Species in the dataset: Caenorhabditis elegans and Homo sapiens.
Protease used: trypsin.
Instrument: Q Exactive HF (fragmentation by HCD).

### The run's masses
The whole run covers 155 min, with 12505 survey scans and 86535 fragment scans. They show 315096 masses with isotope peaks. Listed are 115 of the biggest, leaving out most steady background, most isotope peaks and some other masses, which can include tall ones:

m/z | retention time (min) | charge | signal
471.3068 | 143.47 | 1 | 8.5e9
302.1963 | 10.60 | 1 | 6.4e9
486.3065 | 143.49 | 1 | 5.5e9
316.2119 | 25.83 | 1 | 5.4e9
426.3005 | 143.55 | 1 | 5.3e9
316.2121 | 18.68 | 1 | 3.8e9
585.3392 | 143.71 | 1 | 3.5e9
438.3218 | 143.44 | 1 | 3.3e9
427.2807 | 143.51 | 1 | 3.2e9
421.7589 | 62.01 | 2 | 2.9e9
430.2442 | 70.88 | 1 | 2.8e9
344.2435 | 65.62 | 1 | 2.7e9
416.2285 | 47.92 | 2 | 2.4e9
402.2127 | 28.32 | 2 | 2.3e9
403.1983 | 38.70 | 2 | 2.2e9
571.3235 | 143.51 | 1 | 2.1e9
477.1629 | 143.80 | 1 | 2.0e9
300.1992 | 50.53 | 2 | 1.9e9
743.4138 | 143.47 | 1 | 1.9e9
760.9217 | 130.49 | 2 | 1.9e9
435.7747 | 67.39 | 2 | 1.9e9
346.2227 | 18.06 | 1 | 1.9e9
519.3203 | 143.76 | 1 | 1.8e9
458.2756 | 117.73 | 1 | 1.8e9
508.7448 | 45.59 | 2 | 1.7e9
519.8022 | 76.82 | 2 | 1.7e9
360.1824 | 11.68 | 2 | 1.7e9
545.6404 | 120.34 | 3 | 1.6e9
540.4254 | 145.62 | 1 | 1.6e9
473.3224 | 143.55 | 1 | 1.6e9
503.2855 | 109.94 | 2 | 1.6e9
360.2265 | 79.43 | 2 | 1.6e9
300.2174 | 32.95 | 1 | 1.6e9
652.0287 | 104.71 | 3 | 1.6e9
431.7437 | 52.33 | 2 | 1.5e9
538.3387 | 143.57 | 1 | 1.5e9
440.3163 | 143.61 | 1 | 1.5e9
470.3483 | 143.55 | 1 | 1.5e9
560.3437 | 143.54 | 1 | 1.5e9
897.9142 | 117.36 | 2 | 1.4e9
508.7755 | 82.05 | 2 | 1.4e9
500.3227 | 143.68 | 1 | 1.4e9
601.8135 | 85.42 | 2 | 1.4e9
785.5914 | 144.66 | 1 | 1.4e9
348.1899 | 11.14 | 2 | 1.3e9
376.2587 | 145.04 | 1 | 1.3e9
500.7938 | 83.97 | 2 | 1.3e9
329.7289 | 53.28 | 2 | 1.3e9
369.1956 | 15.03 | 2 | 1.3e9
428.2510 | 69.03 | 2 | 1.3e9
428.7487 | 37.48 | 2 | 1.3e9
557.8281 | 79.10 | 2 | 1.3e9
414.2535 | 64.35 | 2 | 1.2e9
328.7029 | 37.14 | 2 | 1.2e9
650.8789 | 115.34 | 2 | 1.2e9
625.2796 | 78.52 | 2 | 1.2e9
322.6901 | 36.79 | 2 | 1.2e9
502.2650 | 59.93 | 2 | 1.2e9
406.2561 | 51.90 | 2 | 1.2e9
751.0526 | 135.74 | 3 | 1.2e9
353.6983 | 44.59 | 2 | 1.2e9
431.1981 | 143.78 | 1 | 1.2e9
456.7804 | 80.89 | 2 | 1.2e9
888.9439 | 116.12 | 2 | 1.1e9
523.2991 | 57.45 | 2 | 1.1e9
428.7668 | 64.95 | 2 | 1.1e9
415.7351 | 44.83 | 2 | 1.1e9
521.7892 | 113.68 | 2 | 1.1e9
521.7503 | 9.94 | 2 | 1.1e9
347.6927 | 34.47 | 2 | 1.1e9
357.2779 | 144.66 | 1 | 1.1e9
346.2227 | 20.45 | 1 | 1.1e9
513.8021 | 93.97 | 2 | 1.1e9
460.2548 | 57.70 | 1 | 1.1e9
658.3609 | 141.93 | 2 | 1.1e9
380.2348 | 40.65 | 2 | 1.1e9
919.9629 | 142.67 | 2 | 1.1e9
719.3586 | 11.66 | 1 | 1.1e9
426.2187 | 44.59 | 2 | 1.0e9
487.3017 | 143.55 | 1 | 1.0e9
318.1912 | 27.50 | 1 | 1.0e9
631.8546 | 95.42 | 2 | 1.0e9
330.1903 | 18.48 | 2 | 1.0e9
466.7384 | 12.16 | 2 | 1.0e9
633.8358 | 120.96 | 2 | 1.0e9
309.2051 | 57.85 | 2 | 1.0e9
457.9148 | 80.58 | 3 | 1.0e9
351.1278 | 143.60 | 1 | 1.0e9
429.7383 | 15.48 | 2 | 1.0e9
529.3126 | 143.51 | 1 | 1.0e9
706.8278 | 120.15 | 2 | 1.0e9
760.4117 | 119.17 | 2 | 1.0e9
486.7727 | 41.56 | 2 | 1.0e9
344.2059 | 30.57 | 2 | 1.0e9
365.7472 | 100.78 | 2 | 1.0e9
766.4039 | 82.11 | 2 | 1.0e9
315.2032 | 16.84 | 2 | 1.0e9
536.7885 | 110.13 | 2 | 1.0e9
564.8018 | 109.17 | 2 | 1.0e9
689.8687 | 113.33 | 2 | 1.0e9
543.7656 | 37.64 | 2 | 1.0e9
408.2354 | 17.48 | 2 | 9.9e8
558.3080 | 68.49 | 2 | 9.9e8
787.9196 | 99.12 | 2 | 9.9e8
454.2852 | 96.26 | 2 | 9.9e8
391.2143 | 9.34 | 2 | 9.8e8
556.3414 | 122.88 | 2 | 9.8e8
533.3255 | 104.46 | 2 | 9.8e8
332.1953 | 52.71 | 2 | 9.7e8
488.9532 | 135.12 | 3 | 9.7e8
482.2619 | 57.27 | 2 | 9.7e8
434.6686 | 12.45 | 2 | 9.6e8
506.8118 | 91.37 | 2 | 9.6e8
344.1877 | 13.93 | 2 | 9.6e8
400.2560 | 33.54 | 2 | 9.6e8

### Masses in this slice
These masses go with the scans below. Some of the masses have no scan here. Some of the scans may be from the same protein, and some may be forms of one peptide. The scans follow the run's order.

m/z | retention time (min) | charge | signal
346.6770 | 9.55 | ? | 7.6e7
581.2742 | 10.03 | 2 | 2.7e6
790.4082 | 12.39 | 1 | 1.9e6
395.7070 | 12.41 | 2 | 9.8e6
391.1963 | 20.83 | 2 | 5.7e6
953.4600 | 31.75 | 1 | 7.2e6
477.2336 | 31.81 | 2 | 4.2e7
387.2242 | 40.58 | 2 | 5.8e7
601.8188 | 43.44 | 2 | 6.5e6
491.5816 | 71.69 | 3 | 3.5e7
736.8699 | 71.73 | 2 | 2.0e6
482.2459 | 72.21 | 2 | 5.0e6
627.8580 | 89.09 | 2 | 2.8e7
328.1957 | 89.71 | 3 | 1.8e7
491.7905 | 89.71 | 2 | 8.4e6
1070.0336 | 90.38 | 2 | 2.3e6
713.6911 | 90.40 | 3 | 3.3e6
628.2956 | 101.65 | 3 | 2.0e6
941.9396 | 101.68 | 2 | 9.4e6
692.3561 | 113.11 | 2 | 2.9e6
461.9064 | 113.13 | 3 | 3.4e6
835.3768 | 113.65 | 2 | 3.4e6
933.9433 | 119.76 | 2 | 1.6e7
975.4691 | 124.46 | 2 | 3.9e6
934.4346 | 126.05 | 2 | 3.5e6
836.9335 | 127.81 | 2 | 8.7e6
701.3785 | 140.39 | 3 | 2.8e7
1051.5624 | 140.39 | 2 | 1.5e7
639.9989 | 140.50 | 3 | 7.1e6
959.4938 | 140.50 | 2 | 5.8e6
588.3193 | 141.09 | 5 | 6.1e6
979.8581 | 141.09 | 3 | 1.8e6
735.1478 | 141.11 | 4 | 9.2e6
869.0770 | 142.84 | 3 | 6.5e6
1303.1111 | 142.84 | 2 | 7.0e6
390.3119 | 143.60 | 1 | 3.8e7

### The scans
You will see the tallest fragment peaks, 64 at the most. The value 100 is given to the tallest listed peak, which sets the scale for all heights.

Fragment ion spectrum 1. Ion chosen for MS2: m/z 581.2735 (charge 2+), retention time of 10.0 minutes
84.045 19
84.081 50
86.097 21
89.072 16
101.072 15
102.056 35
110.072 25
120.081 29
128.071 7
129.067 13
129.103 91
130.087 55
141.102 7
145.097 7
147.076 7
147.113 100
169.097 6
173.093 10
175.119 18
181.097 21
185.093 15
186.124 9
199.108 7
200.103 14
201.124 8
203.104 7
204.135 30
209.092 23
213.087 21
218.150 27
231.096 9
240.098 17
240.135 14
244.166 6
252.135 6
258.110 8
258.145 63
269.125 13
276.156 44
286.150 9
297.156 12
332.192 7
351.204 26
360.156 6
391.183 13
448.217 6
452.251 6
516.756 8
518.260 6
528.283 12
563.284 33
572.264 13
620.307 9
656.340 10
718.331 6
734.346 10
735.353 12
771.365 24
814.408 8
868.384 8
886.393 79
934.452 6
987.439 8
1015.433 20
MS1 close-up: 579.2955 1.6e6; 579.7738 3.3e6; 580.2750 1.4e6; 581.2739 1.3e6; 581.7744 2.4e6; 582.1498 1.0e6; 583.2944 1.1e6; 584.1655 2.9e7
Fragment assignments: y(1) at 147.113; y(1)-H2O at 129.103; b(7) at 886.393; y(2)-H2O at 258.145; y(1)-NH3 at 130.087; imm(K-NH3) at 84.081; y(2) at 276.156; a(1) at 102.056; b(6) at 771.365; imm(L/I) at 86.097; b(8) at 1015.433; imm(E-H2O) at 84.045; internal EQ-H2O at 240.098; imm(Q) at 101.072; b(2)-NH3 at 269.125; parent-H2O 2+ at 572.264; y(3) at 391.183; b(4) at 528.283; b(5) at 656.340; b(2) at 286.150; a(8) at 987.439; internal EQ at 258.110; y(8) 2+ at 516.756; b(7)-H2O at 868.384
Matches:
1. ERIEQDDEK, 0.99
Source protein: Glutamate--cysteine ligase (gcs-1, Q20117)

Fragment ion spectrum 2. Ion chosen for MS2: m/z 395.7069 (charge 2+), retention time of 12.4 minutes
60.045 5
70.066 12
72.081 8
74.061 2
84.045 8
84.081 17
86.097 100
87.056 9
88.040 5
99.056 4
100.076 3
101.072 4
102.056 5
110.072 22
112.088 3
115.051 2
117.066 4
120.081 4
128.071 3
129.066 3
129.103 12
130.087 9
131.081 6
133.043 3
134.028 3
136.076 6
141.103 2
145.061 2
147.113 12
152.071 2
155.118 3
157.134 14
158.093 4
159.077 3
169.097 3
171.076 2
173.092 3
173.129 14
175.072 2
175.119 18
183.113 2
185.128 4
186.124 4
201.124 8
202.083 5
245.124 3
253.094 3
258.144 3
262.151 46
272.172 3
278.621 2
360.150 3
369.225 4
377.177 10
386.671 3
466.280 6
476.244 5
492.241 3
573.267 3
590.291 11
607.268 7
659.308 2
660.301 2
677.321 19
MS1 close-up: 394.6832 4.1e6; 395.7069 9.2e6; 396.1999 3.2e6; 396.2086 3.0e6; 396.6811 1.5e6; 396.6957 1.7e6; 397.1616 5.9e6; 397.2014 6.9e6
Fragment assignments: imm(L/I) at 86.097; y(2) at 262.151; y(6) at 677.321; y(1) at 175.119; a(2) at 173.129; y(5) at 590.291; y(3) at 377.177; imm(N) at 87.056; imm(V) at 72.081; b(2) at 201.124; imm(S) at 60.045; imm(D) at 88.040; y(4) at 476.244; internal SN at 202.083; y(1)-NH3 at 158.093; imm(R-NH3) at 112.088; y(2)-NH3 at 245.124; y(5)-NH3 at 573.267; y(3)-NH3 at 360.150; b(2)-H2O at 183.113; y(6)-H2O at 659.308; y(6)-NH3 at 660.301
Matches:
1. LSNVDSR, 0.98
Source protein: Glutamate--cysteine ligase (gcs-1, Q20117)

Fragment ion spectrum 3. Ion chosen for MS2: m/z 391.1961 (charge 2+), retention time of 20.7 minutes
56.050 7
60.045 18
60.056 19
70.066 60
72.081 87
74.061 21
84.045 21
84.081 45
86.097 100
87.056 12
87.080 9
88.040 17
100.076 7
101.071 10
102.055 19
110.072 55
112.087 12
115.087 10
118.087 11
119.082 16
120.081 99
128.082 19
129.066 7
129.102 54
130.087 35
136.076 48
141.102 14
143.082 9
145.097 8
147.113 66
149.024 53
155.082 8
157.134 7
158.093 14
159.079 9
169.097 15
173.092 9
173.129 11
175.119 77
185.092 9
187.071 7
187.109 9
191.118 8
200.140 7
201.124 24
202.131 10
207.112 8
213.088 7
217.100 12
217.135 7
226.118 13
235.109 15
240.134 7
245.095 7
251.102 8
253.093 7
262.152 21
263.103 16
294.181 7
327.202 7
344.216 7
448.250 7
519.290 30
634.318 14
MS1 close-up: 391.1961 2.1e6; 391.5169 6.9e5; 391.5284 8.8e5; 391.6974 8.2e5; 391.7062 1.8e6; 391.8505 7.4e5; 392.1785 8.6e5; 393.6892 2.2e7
Fragment assignments: imm(F) at 120.081; y(1) at 175.119; y(5) at 519.290; imm(T) at 74.061; imm(D) at 88.040; b(2) at 263.103; a(2) at 235.109; y(1)-NH3 at 158.093; y(6) at 634.318; imm(R-NH3) at 112.087; y(4) at 448.250; b(2)-H2O at 245.095
Matches:
1. FDAATTR, 0.90
Source protein: Acyl-CoA-binding domain-containing protein 6 (acbp-5, Q9XVJ0)

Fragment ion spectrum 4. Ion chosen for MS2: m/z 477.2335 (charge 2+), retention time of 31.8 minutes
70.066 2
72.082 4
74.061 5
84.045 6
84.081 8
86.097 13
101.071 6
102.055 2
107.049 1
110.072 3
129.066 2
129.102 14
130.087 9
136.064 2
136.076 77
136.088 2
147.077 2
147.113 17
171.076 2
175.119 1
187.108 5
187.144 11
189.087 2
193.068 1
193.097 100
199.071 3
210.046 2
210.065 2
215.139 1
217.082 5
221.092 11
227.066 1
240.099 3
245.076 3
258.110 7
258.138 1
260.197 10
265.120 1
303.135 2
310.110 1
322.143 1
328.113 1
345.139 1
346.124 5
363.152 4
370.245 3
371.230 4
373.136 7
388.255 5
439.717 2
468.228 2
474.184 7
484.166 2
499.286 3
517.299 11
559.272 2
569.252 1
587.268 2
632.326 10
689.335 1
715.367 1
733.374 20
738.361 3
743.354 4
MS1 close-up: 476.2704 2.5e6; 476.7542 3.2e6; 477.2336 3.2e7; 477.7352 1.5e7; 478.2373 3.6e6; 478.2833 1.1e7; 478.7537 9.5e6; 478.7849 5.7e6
Fragment assignments: a(2) at 193.097; imm(Y) at 136.076; y(6) at 733.374; y(1) at 147.113; y(1)-H2O at 129.102; imm(L/I) at 86.097; b(2) at 221.092; y(4) at 517.299; y(5) at 632.326; y(2) at 260.197; y(1)-NH3 at 130.087; imm(K-NH3) at 84.081; internal TDEQ at 474.184; internal DEQ at 373.136; internal EQ at 258.110; imm(E-H2O) at 84.045; imm(Q) at 101.071; internal TD at 217.082; internal TDE at 346.124; imm(T) at 74.061; y(3) at 388.255; y(3)-NH3 at 371.230; y(4)-H2O at 499.286; y(3)-H2O at 370.245; internal DE at 245.076; internal EQ-H2O at 240.099; internal TD-H2O at 199.071; parent-H2O 2+ at 468.228; imm(E) at 102.055; internal TD-CO at 189.087; y(7)-H2O 2+ at 439.717; b(3) at 322.143; internal YT at 265.120; y(6)-H2O at 715.367; internal TDE-H2O at 328.113; internal DE-H2O at 227.066
Matches:
1. GYTDEQLK, 0.99
Source protein: Phosphoenolpyruvate carboxykinase [GTP] (pck-1, O44906)

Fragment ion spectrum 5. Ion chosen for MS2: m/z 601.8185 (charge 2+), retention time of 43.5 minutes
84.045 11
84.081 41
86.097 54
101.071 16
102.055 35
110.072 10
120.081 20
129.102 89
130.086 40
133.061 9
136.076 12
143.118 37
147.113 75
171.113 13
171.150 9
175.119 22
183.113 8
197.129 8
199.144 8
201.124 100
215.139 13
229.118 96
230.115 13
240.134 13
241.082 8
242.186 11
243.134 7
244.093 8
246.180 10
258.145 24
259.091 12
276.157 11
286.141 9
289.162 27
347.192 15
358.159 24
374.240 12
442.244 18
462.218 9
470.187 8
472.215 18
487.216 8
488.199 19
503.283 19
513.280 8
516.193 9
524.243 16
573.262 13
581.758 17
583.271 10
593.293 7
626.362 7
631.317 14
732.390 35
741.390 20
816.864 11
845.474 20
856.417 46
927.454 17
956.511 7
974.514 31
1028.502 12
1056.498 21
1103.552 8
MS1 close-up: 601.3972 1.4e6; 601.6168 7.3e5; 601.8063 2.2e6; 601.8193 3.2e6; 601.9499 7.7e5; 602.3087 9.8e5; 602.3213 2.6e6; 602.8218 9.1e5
Fragment assignments: a(2) at 201.124; b(2) at 229.118; y(1)-H2O at 129.102; y(1) at 147.113; imm(L/I) at 86.097; imm(K-NH3) at 84.081; y(1)-NH3 at 130.086; y(6) at 732.390; imm(E) at 102.055; y(8) at 974.514; b(3) at 358.159; y(7) at 845.474; y(4) at 503.283; imm(Q) at 101.071; y(3) at 374.240; imm(E-H2O) at 84.045; y(2) at 246.180; y(9) at 1103.552; internal TQEQ at 487.216; y(8)-H2O at 956.511
Matches:
1. VEELTQEQVK, 0.99
Source protein: Transmembrane protein 65 (tag-321, Q95QS6)
Another precursor seems to contribute: RLGDALDDAEK, 2+, precursor 601.81. Ions: y(2) at 276.157; y(3) at 347.192; b(4) at 442.244; y(4) at 462.218; b(5) at 513.280; b(6) at 626.362; b(7) at 741.390; b(8) at 856.417; b(9) at 927.454; b(10) at 1056.498

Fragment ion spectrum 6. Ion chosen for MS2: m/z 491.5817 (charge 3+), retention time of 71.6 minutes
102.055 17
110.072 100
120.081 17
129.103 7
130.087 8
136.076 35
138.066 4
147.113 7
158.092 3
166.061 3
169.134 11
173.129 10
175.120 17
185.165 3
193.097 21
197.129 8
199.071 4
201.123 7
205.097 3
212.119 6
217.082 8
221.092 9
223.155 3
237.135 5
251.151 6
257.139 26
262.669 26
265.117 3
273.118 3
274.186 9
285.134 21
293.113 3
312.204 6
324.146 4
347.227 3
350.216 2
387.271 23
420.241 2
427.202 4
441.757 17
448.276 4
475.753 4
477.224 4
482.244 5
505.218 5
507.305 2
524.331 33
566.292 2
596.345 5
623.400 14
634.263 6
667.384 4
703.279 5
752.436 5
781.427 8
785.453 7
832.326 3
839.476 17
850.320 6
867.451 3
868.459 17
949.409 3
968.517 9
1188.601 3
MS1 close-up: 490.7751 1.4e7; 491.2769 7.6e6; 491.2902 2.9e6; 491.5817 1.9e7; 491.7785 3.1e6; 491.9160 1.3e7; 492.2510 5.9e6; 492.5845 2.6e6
Fragment assignments: imm(H) at 110.072; imm(Y) at 136.076; y(4) at 524.331; a(2) at 257.139; y(4) 2+ at 262.669; y(3) at 387.271; b(2) at 285.134; internal GY-CO at 193.097; y(1) at 175.120; imm(F) at 120.081; imm(E) at 102.055; y(7) at 839.476; y(5) at 623.400; y(2) at 274.186; y(8) at 968.517; internal GY at 221.092; internal ES at 217.082; internal HL at 251.151; b(5) at 634.263; y(5) 2+ at 312.204; b(4) at 505.218; y(6) at 752.436; b(6)-H2O at 703.279; internal VH at 237.135; a(4) at 477.224; y(8)-H2O 2+ at 475.753; internal ES-H2O at 199.071; b(3)-H2O at 324.146; b(7)-H2O at 832.326; y(1)-NH3 at 158.092; y(10) at 1188.601; internal YE at 293.113; internal HL-CO at 223.155; internal YE-CO at 265.117; b(8) at 949.409; internal FG at 205.097; y(4)-NH3 at 507.305; y(9) 2+ at 566.292; y(7) 2+ at 420.241
Matches:
1. HFGYESEVHLVR, 0.99
Source protein: Lipase (lipl-7, O17766)

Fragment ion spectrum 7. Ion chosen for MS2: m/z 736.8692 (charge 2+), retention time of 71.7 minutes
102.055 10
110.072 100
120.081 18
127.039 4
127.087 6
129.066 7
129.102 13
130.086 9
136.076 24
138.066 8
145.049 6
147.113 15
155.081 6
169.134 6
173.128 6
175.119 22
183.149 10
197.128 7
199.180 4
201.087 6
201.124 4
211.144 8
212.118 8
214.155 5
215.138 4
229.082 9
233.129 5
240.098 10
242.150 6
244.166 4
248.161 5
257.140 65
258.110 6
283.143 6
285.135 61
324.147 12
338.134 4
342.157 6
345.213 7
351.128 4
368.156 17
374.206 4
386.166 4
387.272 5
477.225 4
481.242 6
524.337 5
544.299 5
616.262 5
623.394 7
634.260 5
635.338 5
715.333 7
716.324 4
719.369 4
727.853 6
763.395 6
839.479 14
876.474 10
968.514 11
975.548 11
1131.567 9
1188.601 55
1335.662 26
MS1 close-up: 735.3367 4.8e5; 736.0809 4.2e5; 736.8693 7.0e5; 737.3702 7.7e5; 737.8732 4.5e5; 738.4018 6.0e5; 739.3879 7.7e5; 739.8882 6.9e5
The same neutral mass as scan 6, in a different charge state and at about the same time. Recurring here: scan 6's b(5), y(1), y(3), y(4), y(5), y(7), y(8) and y(10).
Fragment assignments: imm(H) at 110.072; a(2) at 257.140; b(2) at 285.135; y(10) at 1188.601; y(11) at 1335.662; imm(Y) at 136.076; y(1) at 175.119; imm(F) at 120.081; y(7) at 839.479; b(3)-H2O at 324.147; y(8) at 968.514; imm(E) at 102.055; y(9) at 1131.567; y(5) at 623.394; b(3) at 342.157; parent-H2O 2+ at 727.853; y(4) at 524.337; y(3) at 387.272; b(5)-H2O at 616.262; b(5) at 634.260
Matches:
1. HFGYESEVHLVR, 0.99
Source protein: Lipase (lipl-7, O17766)

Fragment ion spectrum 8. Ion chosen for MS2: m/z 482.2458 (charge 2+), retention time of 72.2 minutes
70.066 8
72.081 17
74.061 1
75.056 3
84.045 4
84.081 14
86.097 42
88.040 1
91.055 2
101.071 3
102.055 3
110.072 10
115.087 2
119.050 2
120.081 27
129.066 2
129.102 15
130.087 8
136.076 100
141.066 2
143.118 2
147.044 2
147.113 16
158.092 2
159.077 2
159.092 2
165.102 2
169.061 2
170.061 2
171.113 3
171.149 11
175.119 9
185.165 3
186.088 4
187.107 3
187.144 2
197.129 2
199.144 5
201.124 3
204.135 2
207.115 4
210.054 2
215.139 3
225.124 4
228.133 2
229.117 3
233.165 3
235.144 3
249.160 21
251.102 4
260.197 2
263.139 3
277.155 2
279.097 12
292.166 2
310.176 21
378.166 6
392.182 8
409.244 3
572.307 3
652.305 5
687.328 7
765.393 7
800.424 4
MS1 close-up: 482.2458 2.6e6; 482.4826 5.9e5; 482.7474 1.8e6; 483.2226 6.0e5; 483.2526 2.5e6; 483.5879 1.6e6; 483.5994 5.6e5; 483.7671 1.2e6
Fragment assignments: imm(Y) at 136.076; imm(L/I) at 86.097; a(2) at 249.160; y(2) at 310.176; imm(V) at 72.081; y(1) at 147.113; y(1)-H2O at 129.102; imm(K-NH3) at 84.081; internal DY at 279.097; b(3) at 392.182; y(1)-NH3 at 130.087; internal DYV at 378.166; internal DY-CO at 251.102; y(6) at 800.424; y(3) at 409.244; y(4) at 572.307; internal YV-CO at 235.144; internal LD-CO at 201.124; internal YV at 263.139; internal LD at 229.117; y(2)-H2O at 292.166; b(2) at 277.155; imm(D) at 88.040
Matches:
1. YLDYVYK, 0.99
Source protein: Cytochrome P450 (cyp-25a3, Q1HB05)

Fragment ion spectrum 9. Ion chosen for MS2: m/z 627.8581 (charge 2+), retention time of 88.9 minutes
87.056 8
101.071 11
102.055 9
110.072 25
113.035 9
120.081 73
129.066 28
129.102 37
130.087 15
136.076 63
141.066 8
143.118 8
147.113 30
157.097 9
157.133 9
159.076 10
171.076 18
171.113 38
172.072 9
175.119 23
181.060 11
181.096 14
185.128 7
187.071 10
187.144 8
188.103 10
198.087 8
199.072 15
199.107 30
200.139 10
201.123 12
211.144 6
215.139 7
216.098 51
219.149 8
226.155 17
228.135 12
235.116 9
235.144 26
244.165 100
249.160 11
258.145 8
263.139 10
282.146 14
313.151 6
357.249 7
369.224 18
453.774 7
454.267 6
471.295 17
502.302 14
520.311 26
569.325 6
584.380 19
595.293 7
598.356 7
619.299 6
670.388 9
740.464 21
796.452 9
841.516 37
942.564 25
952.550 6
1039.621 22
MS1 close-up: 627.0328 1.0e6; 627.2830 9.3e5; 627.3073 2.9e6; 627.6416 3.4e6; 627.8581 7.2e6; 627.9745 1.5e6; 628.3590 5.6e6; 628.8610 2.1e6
Fragment assignments: y(2) at 244.165; b(2) at 216.098; y(8) at 841.516; y(1)-H2O at 129.102; y(1) at 147.113; y(10) 2+ at 520.311; y(9) at 942.564; y(10) at 1039.621; y(7) at 740.464; y(5) at 584.380; y(4) at 471.295; y(2)-H2O at 226.155; b(2)-NH3 at 199.072; y(1)-NH3 at 130.087; a(2) at 188.103; internal TGV at 258.145; imm(N) at 87.056; b(2)-H2O at 198.087; y(3) at 357.249; b(3) at 313.151; y(4)-NH3 at 454.267
Matches:
1. TNPTTGVINLPK, 0.99
Source protein: IST1 homolog (istr-1, G5ECX8)

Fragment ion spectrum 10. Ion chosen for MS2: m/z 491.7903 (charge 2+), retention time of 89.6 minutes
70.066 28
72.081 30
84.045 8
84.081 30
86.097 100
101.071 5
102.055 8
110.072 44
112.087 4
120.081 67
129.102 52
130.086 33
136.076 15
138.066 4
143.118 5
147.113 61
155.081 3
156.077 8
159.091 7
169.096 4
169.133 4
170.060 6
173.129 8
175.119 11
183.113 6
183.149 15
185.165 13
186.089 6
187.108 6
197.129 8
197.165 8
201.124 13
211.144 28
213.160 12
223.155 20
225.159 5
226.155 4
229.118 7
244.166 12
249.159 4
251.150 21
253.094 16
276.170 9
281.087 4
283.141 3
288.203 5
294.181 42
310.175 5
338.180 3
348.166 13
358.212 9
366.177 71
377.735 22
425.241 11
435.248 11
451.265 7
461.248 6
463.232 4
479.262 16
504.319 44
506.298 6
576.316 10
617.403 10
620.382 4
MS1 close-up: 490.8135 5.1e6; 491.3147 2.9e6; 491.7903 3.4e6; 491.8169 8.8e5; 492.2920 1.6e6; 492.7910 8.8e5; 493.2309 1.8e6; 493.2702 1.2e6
Fragment assignments: imm(L/I) at 86.097; b(3) at 366.177; imm(F) at 120.081; y(1) at 147.113; y(1)-H2O at 129.102; imm(H) at 110.072; y(4) at 504.319; y(2) at 294.181; y(1)-NH3 at 130.086; imm(K-NH3) at 84.081; imm(P) at 70.066; internal IP at 211.144; y(6) 2+ at 377.735; internal HI at 251.150; internal HI-CO at 223.155; b(4) at 479.262; internal N[Deamidated]H at 253.094; internal IP-CO at 183.149; b(3)-H2O at 348.166; a(2) at 201.124; y(7) 2+ at 435.248; y(5) at 617.403; b(5) at 576.316; y(2)-H2O at 276.170; internal PIF at 358.212; a(4) at 451.265; b(2) at 229.118; b(4)-H2O at 461.248; internal N[Deamidated]HIP at 463.232; a(3) at 338.180
Matches:
1. LN[Deamidated]HIPIFK, 0.99
Source protein: Phosphoenolpyruvate carboxykinase [GTP] (pck-1, O44906)

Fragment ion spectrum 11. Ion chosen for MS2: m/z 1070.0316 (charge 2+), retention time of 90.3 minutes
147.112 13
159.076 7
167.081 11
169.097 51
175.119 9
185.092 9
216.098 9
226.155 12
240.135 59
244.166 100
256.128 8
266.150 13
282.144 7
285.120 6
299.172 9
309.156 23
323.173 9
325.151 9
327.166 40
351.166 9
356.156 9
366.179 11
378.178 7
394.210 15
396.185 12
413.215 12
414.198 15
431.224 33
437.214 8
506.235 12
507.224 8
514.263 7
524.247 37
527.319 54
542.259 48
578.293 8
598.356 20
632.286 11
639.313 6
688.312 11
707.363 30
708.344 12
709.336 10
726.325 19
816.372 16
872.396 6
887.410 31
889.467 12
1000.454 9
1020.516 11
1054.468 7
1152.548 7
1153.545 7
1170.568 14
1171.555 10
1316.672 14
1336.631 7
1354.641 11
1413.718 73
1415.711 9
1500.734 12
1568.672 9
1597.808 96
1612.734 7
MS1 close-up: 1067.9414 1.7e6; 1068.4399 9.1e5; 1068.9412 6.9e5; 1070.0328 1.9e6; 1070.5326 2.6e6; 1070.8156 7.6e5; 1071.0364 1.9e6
Fragment assignments: y(2) at 244.166; y(15) at 1597.808; y(13) at 1413.718; b(3) at 240.135; y(5) at 527.319; b(2) at 169.097; b(6) at 542.259; b(4) at 327.166; b(6)-H2O at 524.247; y(13) 2+ at 707.363; b(4)-H2O at 309.156; y(6) at 598.356; b(5) at 414.198; internal PPAQ at 394.210; y(12) at 1316.672; y(1) at 147.112; internal PPA at 266.150; b(5)-H2O at 396.185; y(2)-H2O at 226.155; y(9) at 1020.516; internal PPAQMY at 688.312; internal PS-H2O at 167.081; internal SQ at 216.098; a(4) at 299.172; internal PS at 185.092; internal PSPPAQ at 578.293; internal APS at 256.128; b(16) at 1612.734; a(6) at 514.263; internal PSP at 282.144; internal AS at 159.076; b(7) at 639.313
Matches:
1. PAASSQPSPPAQMYQAPSVPK, 0.99
Source protein: Dihydrolipoyllysine-residue acetyltransferase component of pyruvate dehydrogenase complex, mitochondrial (dlat-1, Q19749)

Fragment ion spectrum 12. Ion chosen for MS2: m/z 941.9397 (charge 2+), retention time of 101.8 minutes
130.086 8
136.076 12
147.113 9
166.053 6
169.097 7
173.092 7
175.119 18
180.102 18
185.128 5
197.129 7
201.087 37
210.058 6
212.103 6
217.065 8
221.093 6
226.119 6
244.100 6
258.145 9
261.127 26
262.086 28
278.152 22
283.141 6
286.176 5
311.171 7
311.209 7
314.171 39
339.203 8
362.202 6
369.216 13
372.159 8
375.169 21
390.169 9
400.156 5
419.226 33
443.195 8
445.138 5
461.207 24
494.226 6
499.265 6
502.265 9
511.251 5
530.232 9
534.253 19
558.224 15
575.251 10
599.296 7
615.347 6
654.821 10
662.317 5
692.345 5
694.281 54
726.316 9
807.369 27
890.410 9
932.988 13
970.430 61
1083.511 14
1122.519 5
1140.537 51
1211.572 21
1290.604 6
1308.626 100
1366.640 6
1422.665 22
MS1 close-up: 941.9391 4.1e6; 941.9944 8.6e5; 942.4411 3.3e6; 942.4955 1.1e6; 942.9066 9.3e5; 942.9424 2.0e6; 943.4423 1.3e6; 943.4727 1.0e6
Fragment assignments: y(12) at 1308.626; y(8) at 970.430; y(6) at 694.281; y(10) at 1140.537; b(3) at 314.171; b(2) at 201.087; y(4) at 419.226; internal M[Oxidation]N at 262.086; y(7) at 807.369; internal LM[Oxidation] at 261.127; b(4) at 461.207; y(13) at 1422.665; y(11) at 1211.572; internal LM[Oxidation]N at 375.169; y(5) at 534.253; b(5)-NH3 at 558.224; y(9) at 1083.511; imm(Y) at 136.076; b(5) at 575.251; y(12) 2+ at 654.821; internal PAGIY at 502.265; internal ELM[Oxidation] at 390.169; y(1) at 147.113; y(2)-NH3 at 258.145; b(7)-NH3 at 726.316; internal PAGI at 339.203; y(1)-NH3 at 130.086; internal ELM[Oxidation]-H2O at 372.159; b(4)-H2O at 443.195; a(2) at 173.092; internal PA at 169.097; y(12)-H2O at 1290.604; internal PAG at 226.119; internal PAGIYI at 615.347; internal NPA at 283.141; y(3) at 362.202; internal NP at 212.103; b(5)-CH4SO at 511.251; a(3) at 286.176; y(10)-H2O at 1122.519
Matches:
1. AELM[Oxidation]NPAGIYIC[Carbamidomethyl]DGSQK, 0.99
Source protein: Phosphoenolpyruvate carboxykinase [GTP] (pck-1, O44906)

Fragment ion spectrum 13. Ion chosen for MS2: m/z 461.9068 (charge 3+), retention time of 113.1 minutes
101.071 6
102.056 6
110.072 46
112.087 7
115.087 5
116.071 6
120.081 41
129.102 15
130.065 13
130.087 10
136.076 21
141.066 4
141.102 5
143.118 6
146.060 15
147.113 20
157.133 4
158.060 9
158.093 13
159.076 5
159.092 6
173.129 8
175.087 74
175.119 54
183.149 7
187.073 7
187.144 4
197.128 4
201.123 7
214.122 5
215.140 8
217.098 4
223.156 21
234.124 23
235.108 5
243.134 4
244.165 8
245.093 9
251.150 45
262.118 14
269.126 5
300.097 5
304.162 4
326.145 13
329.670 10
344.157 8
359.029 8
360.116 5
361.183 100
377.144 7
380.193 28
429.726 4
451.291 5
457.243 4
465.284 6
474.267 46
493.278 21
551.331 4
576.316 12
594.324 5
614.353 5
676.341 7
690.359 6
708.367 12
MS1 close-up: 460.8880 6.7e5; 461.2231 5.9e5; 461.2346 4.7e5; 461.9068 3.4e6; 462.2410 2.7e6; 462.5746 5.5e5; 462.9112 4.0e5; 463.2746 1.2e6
Fragment assignments: y(3) at 361.183; y(1) at 175.119; imm(H) at 110.072; y(4) at 474.267; b(2) at 251.150; b(3) at 380.193; a(2) at 223.156; b(4) at 493.278; y(1)-NH3 at 158.093; b(6) at 708.367; b(5)-H2O at 576.316; y(5)-H2O 2+ at 329.670; internal IT at 215.140; y(3)-NH3 at 344.157; y(5) at 676.341; imm(R-NH3) at 112.087; internal GE at 187.073; imm(E) at 102.056; imm(W) at 159.092; b(6)-H2O at 690.359; a(4) at 465.284; b(5) at 594.324; internal GE-CO at 159.076; y(2) at 304.162; internal IT-H2O at 197.128; internal LE at 243.134; internal IT-CO at 187.144; y(4)-NH3 at 457.243
Matches:
1. HLEITNW[Oxidation]LGER, 0.90
Source protein: Phosphoenolpyruvate carboxykinase [GTP] (pck-1, O44906)

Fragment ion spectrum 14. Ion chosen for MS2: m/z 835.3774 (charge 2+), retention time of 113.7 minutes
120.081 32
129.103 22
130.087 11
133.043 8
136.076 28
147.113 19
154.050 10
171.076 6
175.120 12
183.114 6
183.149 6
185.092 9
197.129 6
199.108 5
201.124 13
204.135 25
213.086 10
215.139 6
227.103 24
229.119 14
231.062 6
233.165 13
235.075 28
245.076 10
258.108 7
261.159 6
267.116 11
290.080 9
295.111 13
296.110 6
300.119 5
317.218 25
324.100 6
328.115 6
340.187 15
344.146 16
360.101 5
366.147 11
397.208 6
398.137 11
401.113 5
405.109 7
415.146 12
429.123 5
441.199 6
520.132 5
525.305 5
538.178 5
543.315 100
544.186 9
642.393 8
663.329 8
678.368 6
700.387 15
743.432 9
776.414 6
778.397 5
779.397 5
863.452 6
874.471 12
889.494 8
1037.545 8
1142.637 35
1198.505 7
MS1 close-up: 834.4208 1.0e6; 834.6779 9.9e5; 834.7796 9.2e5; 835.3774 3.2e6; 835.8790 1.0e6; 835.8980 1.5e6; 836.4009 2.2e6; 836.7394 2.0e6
Fragment assignments: y(5) at 543.315; imm(Y) at 136.076; y(3) at 317.218; y(2) at 204.135; y(1)-H2O at 129.103; y(1) at 147.113; b(3) at 344.146; internal PEI at 340.187; b(2) at 229.119; a(2) at 201.124; y(8) at 874.471; y(1)-NH3 at 130.087; y(7) at 743.432; imm(C(cam)) at 133.043; internal DEC[Carbamidomethyl] at 405.109; internal PEIG at 397.208; internal DDEC[Carbamidomethyl] at 520.132; y(5)-H2O at 525.305
Matches:
1. IDDEC[Carbamidomethyl]YMTVPEIGK, 0.99
Source protein: Lipase (lipl-7, O17766)

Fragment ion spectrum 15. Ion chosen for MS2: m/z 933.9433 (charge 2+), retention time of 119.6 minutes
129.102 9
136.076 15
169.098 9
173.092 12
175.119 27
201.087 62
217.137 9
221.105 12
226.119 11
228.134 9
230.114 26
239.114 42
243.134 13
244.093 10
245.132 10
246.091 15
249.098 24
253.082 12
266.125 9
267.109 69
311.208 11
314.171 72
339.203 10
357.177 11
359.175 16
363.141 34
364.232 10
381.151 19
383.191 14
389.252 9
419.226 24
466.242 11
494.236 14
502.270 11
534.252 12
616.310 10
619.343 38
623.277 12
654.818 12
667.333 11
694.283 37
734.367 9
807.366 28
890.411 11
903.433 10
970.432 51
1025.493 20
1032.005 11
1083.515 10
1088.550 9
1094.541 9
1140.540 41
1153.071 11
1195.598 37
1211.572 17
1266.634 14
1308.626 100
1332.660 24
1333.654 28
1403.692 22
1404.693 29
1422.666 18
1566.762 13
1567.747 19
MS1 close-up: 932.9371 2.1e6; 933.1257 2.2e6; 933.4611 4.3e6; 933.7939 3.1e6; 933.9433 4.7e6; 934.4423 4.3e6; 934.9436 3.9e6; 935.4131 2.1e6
Relative to scan 12, this peptide measures about 15.99 Da lighter. The peaks in common include scan 12's y(7), y(8), y(9), y(10), y(11), y(12), y(12) 2+ and y(13).
Fragment assignments: y(12) at 1308.626; b(3) at 314.171; b(2) at 201.087; y(8) at 970.432; y(10) at 1140.540; y(6) at 694.283; y(7) at 807.366; y(4) at 419.226; y(13) at 1422.666; y(11) at 1211.572; internal LMN at 359.175; imm(Y) at 136.076; internal MN at 246.091; internal EL at 243.134; a(2) at 173.092; y(5) at 534.252; y(12) 2+ at 654.818; internal PAG at 226.119; internal PAGIY at 502.270; y(9) at 1083.515; internal LM at 245.132; internal PAGI at 339.203; internal LM-CO at 217.137; internal PA at 169.098; y(1)-H2O at 129.102
Matches:
1. AELMNPAGIYIC[Carbamidomethyl]DGSQK, 0.99
Source protein: Phosphoenolpyruvate carboxykinase [GTP] (pck-1, O44906)
Another precursor seems to contribute: HENIELSVATHYAHGIYQDTETLR, 3+, precursor 933.13. Ions: y(1) at 175.119; b(2) at 267.109; b(3) at 381.151; y(3) at 389.252; b(4) at 494.236; y(5) at 619.343; b(5) at 623.277; y(6) at 734.367; y(8) at 1025.493; y(10) at 1195.598; y(11) at 1332.660; y(12) at 1403.692; y(13) at 1566.762

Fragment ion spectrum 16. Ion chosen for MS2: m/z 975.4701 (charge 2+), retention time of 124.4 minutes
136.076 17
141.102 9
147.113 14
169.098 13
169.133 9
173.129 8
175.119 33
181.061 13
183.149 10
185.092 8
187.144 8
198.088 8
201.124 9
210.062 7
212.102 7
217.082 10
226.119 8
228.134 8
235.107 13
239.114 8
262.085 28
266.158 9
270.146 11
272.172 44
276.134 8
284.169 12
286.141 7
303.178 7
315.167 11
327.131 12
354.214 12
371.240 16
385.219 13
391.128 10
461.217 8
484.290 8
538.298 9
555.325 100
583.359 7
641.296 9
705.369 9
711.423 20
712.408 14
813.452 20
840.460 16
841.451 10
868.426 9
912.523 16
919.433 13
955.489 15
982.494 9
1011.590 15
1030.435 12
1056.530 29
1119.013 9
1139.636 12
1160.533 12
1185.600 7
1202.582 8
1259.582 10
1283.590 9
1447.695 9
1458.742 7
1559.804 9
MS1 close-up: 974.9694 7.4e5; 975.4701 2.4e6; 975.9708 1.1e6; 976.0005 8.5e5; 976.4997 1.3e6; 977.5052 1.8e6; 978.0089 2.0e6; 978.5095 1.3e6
Fragment assignments: b(2) at 262.085; y(7) at 813.452; y(8) at 912.523; y(9) at 1011.590; y(6) at 712.408; y(1) at 147.113; y(3) at 385.219; b(3)-CH4SO at 327.131; y(10) at 1139.636; y(2) at 284.169; b(3) at 391.128; y(14) at 1559.804; y(4) at 484.290; b(2)-CH4SO at 198.088; y(5) at 583.359; y(13) at 1458.742
Matches:
1. NM[Oxidation]ETDGFQVVTEVVTHK, 0.99
Source protein: Phosphoenolpyruvate carboxykinase [GTP] (pck-1, O44906)

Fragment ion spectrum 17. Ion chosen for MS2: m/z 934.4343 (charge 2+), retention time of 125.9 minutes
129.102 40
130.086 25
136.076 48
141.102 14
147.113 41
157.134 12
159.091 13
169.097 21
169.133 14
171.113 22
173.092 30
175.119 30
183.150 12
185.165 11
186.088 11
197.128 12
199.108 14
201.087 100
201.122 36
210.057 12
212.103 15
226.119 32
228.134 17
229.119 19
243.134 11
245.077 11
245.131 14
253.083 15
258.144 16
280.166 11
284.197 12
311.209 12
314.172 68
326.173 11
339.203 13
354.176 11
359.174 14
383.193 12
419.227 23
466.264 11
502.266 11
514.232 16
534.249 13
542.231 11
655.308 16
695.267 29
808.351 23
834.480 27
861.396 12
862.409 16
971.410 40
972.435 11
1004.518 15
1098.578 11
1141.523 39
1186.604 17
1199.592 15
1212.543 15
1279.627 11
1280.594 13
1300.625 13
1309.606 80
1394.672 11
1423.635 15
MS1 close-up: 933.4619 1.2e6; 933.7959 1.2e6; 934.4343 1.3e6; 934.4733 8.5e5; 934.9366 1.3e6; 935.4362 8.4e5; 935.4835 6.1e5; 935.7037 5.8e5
Fragment assignments: b(2) at 201.087; y(12) at 1309.606; b(3) at 314.172; imm(Y) at 136.076; y(1) at 147.113; y(1)-H2O at 129.102; y(8) at 971.410; y(10) at 1141.523; internal PAG at 226.119; a(2) at 173.092; y(6) at 695.267; y(1)-NH3 at 130.086; y(7) at 808.351; internal GI at 171.113; internal PA at 169.097; y(2)-H2O at 258.144; y(12) 2+ at 655.308; y(13) at 1423.635; internal NP at 212.103; y(11) at 1212.543; internal LMN at 359.174; internal PA-CO at 141.102; internal LM at 245.131; internal PAGI at 339.203; y(9)-NH3 2+ at 534.249; internal EL at 243.134; internal PAGIY at 502.266; b(5)-NH3 at 542.231
Matches:
1. AELMNPAGIYIC[Carbamidomethyl]DGSQ[Deamidated]K, 0.40
2. another sequence or form, 0.60
Source protein: Phosphoenolpyruvate carboxykinase [GTP] (pck-1, O44906), if the peptide is right

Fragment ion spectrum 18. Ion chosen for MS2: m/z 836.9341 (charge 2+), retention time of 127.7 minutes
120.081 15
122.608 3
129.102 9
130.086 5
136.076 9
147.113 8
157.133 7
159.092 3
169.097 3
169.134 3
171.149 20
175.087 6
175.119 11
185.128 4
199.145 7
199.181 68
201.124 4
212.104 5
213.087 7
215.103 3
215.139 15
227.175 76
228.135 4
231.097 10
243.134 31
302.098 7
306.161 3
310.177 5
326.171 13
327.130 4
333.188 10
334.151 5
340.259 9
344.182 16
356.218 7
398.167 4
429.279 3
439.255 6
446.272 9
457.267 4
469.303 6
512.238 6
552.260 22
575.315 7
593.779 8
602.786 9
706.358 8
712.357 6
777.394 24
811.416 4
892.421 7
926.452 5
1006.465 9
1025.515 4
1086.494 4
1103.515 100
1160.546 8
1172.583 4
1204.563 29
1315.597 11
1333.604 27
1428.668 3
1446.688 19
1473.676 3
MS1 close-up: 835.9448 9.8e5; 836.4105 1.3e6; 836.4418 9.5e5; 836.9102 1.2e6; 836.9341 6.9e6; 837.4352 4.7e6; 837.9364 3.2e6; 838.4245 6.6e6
Fragment assignments: y(10) at 1103.515; b(2) at 227.175; a(2) at 199.181; internal IE at 243.134; y(11) at 1204.563; y(12) at 1333.604; y(7) at 777.394; y(10) 2+ at 552.260; y(13) at 1446.688; internal IET at 344.182; internal IE-CO at 215.139; internal IET-H2O at 326.171; y(12)-H2O at 1315.597; y(1) at 175.119; internal ET at 231.097; y(3) at 333.188; y(4) at 446.272; b(3) at 340.259; y(11) 2+ at 602.786; y(9) at 1006.465; y(6) at 706.358; y(11)-H2O 2+ at 593.779; y(8) at 892.421; internal ET-H2O at 213.087; y(5) at 575.315; internal IIE at 356.218; internal IA-CO at 157.133; b(4) at 469.303; internal PN at 212.104; internal IIET at 457.267; internal IA at 185.128; internal PND at 327.130; internal PNDA at 398.167; y(10)-NH3 at 1086.494; y(13)-H2O at 1428.668
Matches:
1. LIIETPNDAMEIASR, 0.99
Source protein: Transmembrane protein 65 (tag-321, Q95QS6)

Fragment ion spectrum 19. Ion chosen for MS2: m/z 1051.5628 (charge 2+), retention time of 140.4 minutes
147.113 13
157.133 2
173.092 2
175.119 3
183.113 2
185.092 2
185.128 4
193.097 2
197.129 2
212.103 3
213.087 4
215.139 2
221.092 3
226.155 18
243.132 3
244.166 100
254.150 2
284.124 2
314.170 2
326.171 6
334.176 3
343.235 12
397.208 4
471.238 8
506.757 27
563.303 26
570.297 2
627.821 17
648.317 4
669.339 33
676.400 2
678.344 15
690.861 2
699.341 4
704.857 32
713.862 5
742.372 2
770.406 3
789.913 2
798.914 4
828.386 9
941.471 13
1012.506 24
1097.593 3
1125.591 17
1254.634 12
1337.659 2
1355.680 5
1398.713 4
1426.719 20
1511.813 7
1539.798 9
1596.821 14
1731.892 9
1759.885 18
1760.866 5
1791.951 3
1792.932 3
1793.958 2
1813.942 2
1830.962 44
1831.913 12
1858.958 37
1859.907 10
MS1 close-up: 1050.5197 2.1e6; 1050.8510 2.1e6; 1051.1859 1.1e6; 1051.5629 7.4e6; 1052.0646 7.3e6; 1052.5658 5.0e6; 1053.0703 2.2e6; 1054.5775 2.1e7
Fragment assignments: y(2) at 244.166; a(18) at 1830.962; b(18) at 1858.958; b(13)-H2O 2+ at 669.339; b(14)-H2O 2+ at 704.857; b(10) 2+ at 506.757; b(11) 2+ at 563.303; b(10) at 1012.506; b(14) at 1426.719; b(17) at 1759.885; y(2)-H2O at 226.155; b(11) at 1125.591; b(12) 2+ at 627.821; b(13) 2+ at 678.344; b(16) at 1596.821; y(1) at 147.113; b(9) at 941.471; b(12) at 1254.634; y(3) at 343.235; a(17) at 1731.892; b(15) at 1539.798; b(8) at 828.386; a(15) at 1511.813; b(13) at 1355.680; b(14) 2+ at 713.862; b(16) 2+ at 798.914; b(7) at 699.341; internal IA at 185.128; internal GY at 221.092; b(15) 2+ at 770.406; a(11) at 1097.593; internal IGY at 334.176; internal EI at 243.132; internal IA-CO at 157.133; internal TA at 173.092; internal EIA at 314.170; internal EI-CO at 215.139; internal GY-CO at 193.097; b(6) at 570.297; internal VP at 197.129; b(13)-H2O at 1337.659; y(6) at 676.400; b(16)-H2O 2+ at 789.913
Matches:
1. RVAGGEEEIAIETAIGYVPK, 0.99
Source protein: Phosphoenolpyruvate carboxykinase [GTP] (pck-1, O44906)

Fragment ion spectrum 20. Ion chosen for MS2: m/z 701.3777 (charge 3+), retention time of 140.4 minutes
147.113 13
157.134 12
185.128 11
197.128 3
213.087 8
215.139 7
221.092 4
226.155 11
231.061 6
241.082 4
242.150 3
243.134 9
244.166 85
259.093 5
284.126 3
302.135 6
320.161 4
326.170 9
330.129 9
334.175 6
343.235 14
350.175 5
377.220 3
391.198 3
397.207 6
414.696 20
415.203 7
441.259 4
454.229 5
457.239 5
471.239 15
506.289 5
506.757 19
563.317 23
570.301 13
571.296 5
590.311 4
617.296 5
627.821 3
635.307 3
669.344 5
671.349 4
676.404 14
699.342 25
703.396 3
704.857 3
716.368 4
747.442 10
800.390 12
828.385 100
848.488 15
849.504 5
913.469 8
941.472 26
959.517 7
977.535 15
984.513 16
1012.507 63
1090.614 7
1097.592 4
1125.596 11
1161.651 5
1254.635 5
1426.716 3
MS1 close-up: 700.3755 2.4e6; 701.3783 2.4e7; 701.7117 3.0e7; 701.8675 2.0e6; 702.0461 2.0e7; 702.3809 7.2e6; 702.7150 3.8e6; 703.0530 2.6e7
Same neutral mass as scan 19, at another charge and at about the same time. Recurring here: that scan's b(11), b(12), b(12) 2+, b(14), y(1), y(2), y(3) and y(6).
Fragment assignments: b(8) at 828.385; y(2) at 244.166; b(10) at 1012.507; b(9) at 941.472; b(7) at 699.342; y(5) at 563.317; b(8) 2+ at 414.696; b(10) 2+ at 506.757; a(10) at 984.513; y(9) at 977.535; b(9) 2+ at 471.239; y(8) at 848.488; y(3) at 343.235; y(6) at 676.404; b(6) at 570.301; y(1) at 147.113; internal IA-CO at 157.134; a(8) at 800.390; y(2)-H2O at 226.155; internal IA at 185.128; b(11) at 1125.596; y(7) at 747.442; internal EI at 243.134; a(9) at 913.469; internal EI-CO at 215.139; y(10) at 1090.614; y(9)-H2O at 959.517; internal ETA at 302.135; internal IGY at 334.175; y(11) at 1161.651; internal EE at 259.093; b(7) 2+ at 350.175; b(13)-H2O 2+ at 669.344; b(12) at 1254.635; a(11) at 1097.592; internal EE-H2O at 241.082; internal GY at 221.092; b(5) at 441.259; a(7) at 671.349; internal GYV at 320.161; internal ETA-H2O at 284.126; b(14) at 1426.716; b(12) 2+ at 627.821; b(14)-H2O 2+ at 704.857; internal AIG at 242.150; internal VP at 197.128
Matches:
1. RVAGGEEEIAIETAIGYVPK, 0.99
Source protein: Phosphoenolpyruvate carboxykinase [GTP] (pck-1, O44906)

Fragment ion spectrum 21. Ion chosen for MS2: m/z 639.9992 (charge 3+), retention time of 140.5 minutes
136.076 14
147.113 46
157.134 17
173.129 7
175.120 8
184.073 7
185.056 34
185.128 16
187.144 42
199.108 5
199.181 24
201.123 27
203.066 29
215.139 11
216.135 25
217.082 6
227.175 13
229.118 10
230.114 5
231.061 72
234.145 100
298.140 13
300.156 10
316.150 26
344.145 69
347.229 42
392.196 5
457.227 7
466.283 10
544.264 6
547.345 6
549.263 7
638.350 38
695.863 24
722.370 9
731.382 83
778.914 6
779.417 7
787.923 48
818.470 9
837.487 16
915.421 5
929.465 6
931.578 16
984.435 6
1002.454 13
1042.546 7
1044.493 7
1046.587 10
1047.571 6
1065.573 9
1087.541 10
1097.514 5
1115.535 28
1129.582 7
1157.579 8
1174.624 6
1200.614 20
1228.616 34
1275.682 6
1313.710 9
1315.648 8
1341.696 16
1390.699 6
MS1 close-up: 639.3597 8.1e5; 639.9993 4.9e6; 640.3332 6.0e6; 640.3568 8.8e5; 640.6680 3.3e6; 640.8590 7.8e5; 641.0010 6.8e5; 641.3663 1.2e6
Fragment assignments: y(2) at 234.145; y(13) 2+ at 731.382; b(2) at 231.061; b(3) at 344.145; y(14) 2+ at 787.923; y(1) at 147.113; y(3) at 347.229; y(11) 2+ at 638.350; a(2) at 203.066; internal SI at 201.123; a(3) at 316.150; y(2)-H2O at 216.135; y(12) 2+ at 695.863; internal IL-CO at 199.181; internal LA-CO at 157.134; internal LA at 185.128; internal IL at 227.175; internal LAD at 300.156; y(9) at 1046.587; y(8) 2+ at 466.283; internal DI at 229.118; y(13)-H2O 2+ at 722.370; y(7) at 818.470; y(14)-NH3 2+ at 779.417; internal SI-CO at 173.129; b(4) at 457.227; internal DT at 217.082; y(11) at 1275.682; y(5) at 547.345; y(14)-H2O 2+ at 778.914; internal TQ at 230.114
Matches:
1. DDILADTQDIRDSILSK, 0.99
Source protein: Lipase (lipl-7, O17766)

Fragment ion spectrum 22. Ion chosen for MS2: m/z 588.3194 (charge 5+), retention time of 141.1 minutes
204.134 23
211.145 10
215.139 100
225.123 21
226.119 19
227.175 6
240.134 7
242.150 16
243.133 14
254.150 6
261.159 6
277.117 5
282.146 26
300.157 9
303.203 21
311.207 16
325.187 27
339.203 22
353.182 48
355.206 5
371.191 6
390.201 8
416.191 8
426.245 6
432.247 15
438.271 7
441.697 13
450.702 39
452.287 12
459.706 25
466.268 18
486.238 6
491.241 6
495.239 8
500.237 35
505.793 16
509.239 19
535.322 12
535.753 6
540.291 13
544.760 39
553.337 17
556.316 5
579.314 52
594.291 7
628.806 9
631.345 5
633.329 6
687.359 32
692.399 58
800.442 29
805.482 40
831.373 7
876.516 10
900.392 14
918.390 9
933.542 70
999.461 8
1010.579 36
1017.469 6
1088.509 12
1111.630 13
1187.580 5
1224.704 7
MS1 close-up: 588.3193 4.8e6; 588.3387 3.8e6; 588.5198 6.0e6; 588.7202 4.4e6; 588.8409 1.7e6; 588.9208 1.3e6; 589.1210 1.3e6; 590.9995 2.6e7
Fragment assignments: b(10) 2+ at 544.760; b(8)-H2O 2+ at 450.702; y(9) at 1010.579; b(9)-H2O 2+ at 500.237; y(6) at 687.359; y(7) at 800.442; b(8) 2+ at 459.706; internal PAGL at 339.203; internal PAG at 226.119; b(9) 2+ at 509.239; internal PAGLIT at 553.337; y(9) 2+ at 505.793; internal AGL at 242.150; b(8)-H2O at 900.392; y(5) at 540.291; y(10) at 1111.630; internal PAGLI at 452.287; b(10) at 1088.509; b(12)-H2O 2+ at 628.806; b(7) 2+ at 416.191; b(9)-H2O at 999.461; b(7) at 831.373; y(11) at 1224.704; b(11) 2+ at 594.291; b(10)-H2O 2+ at 535.753; y(4) at 426.245; b(9) at 1017.469; b(11) at 1187.580; y(10) 2+ at 556.316; y(3) at 355.206
Matches:
1. ENHHVDVSVAVSTPAGLITPIIFNAHAK, 0.90
Source protein: Dihydrolipoyllysine-residue acetyltransferase component of pyruvate dehydrogenase complex, mitochondrial (dlat-1, Q19749)

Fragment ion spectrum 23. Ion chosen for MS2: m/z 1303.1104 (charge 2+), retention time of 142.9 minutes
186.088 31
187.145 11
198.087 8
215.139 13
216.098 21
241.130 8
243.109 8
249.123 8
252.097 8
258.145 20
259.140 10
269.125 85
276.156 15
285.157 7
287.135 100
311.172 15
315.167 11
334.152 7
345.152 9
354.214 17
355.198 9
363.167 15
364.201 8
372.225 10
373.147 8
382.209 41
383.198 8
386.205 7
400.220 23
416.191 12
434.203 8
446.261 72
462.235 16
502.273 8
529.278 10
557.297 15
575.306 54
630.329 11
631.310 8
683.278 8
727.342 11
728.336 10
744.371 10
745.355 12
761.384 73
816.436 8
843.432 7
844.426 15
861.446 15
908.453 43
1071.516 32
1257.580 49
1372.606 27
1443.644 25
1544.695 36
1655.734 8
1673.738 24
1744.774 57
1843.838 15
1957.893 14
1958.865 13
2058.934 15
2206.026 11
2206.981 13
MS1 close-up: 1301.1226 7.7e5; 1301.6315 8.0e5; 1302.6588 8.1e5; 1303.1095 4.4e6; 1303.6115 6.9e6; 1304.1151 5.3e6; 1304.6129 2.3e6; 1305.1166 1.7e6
Fragment assignments: b(3) at 287.135; b(3)-H2O at 269.125; y(6) at 761.384; y(4) at 446.261; y(15) at 1744.774; y(5) at 575.306; y(10) at 1257.580; y(7) at 908.453; b(4)-H2O at 382.209; y(13) at 1544.695; y(8) at 1071.516; b(2) at 186.088; y(11) at 1372.606; y(12) at 1443.644; y(14) at 1673.738; b(4) at 400.220; internal NT at 216.098; y(2)-H2O at 258.145; internal FTNV at 462.235; internal FTN at 363.167; b(8) at 861.446; y(18) at 2058.934; y(2) at 276.156; y(16) at 1843.838; y(5)-H2O at 557.297; b(8)-NH3 at 844.426; y(17) at 1957.893; internal TI at 215.139; b(7)-NH3 at 745.355; internal TNV at 315.167; internal TI-CO at 187.145; b(6)-H2O at 630.329; b(5)-H2O at 529.278; a(4) at 372.225; b(7)-H2O at 744.371; a(3) at 259.140; internal FT at 249.123; internal NT-H2O at 198.087; b(6)-NH3 at 631.310; y(14)-H2O at 1655.734; b(8)-H2O at 843.432; internal NVA at 285.157; internal TNVA at 386.205
Matches:
1. ANTIFTNVAETADGEYFWEGLEK, 0.99
Source protein: Phosphoenolpyruvate carboxykinase [GTP] (pck-1, O44906)

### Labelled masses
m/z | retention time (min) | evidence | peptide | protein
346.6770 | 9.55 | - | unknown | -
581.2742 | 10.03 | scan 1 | ERIEQDDEK | gcs-1
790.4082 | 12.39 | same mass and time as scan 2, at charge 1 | LSNVDSR | gcs-1
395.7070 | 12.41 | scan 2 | LSNVDSR | gcs-1
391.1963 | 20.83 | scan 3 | FDAATTR | acbp-5
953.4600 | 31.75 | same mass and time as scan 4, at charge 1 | GYTDEQLK | pck-1
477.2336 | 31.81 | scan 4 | GYTDEQLK | pck-1
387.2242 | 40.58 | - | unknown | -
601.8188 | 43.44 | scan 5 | VEELTQEQVK | tag-321
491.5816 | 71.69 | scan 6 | HFGYESEVHLVR | lipl-7
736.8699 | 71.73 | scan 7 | HFGYESEVHLVR | lipl-7
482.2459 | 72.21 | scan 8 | YLDYVYK | cyp-25a3
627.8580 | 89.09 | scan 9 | TNPTTGVINLPK | istr-1
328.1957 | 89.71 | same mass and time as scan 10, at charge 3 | LN[Deamidated]HIPIFK | pck-1
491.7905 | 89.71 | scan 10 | LN[Deamidated]HIPIFK | pck-1
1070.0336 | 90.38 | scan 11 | PAASSQPSPPAQMYQAPSVPK | dlat-1
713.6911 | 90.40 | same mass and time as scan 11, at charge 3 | PAASSQPSPPAQMYQAPSVPK | dlat-1
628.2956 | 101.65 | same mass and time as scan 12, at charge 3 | AELM[Oxidation]NPAGIYIC[Carbamidomethyl]DGSQK | pck-1
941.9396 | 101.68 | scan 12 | AELM[Oxidation]NPAGIYIC[Carbamidomethyl]DGSQK | pck-1
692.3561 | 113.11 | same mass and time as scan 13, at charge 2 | HLEITNW[Oxidation]LGER | pck-1
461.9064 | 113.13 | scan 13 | HLEITNW[Oxidation]LGER | pck-1
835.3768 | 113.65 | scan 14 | IDDEC[Carbamidomethyl]YMTVPEIGK | lipl-7
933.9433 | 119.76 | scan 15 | AELMNPAGIYIC[Carbamidomethyl]DGSQK | pck-1
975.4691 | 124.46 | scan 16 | NM[Oxidation]ETDGFQVVTEVVTHK | pck-1
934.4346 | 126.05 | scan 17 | AELMNPAGIYIC[Carbamidomethyl]DGSQ[Deamidated]K (only a guess) | pck-1, if the peptide is right
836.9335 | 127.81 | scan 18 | LIIETPNDAMEIASR | tag-321
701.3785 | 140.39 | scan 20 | RVAGGEEEIAIETAIGYVPK | pck-1
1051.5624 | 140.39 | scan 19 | RVAGGEEEIAIETAIGYVPK | pck-1
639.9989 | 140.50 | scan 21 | DDILADTQDIRDSILSK | lipl-7
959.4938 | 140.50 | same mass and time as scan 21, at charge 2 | DDILADTQDIRDSILSK | lipl-7
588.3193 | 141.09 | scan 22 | ENHHVDVSVAVSTPAGLITPIIFNAHAK | dlat-1
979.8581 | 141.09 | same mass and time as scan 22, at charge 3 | ENHHVDVSVAVSTPAGLITPIIFNAHAK | dlat-1
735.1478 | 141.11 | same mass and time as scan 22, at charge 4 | ENHHVDVSVAVSTPAGLITPIIFNAHAK | dlat-1
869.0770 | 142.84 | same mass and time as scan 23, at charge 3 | ANTIFTNVAETADGEYFWEGLEK | pck-1
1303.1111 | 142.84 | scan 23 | ANTIFTNVAETADGEYFWEGLEK | pck-1
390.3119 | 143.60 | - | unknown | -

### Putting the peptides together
- Scans 1 and 2: 2 peptides of Glutamate--cysteine ligase (gcs-1, Q20117). These scans cover residues 295-301 and 390-398 of its 654 residues.
- Scans 4, 10, 12, 13, 15, 16, 19, 20 and 23: 7 peptides of Phosphoenolpyruvate carboxykinase [GTP] (pck-1, O44906). These scans cover residues 10-34, 52-68, 371-393, 400-418 and 570-589 of its 651 residues. Scan 17 may belong here too.
- Scans 5 and 18: 2 peptides of Transmembrane protein 65 (tag-321, Q95QS6). These scans cover residues 44-58 and 83-92 of its 224 residues.
- Scans 6, 7, 14 and 21: 3 peptides of Lipase (lipl-7, O17766). These scans cover residues 21-46 and 337-353 of its 409 residues.
- Scans 11 and 22: 2 peptides of Dihydrolipoyllysine-residue acetyltransferase component of pyruvate dehydrogenase complex, mitochondrial (dlat-1, Q19749). These scans cover residues 188-208 and 365-392 of its 507 residues.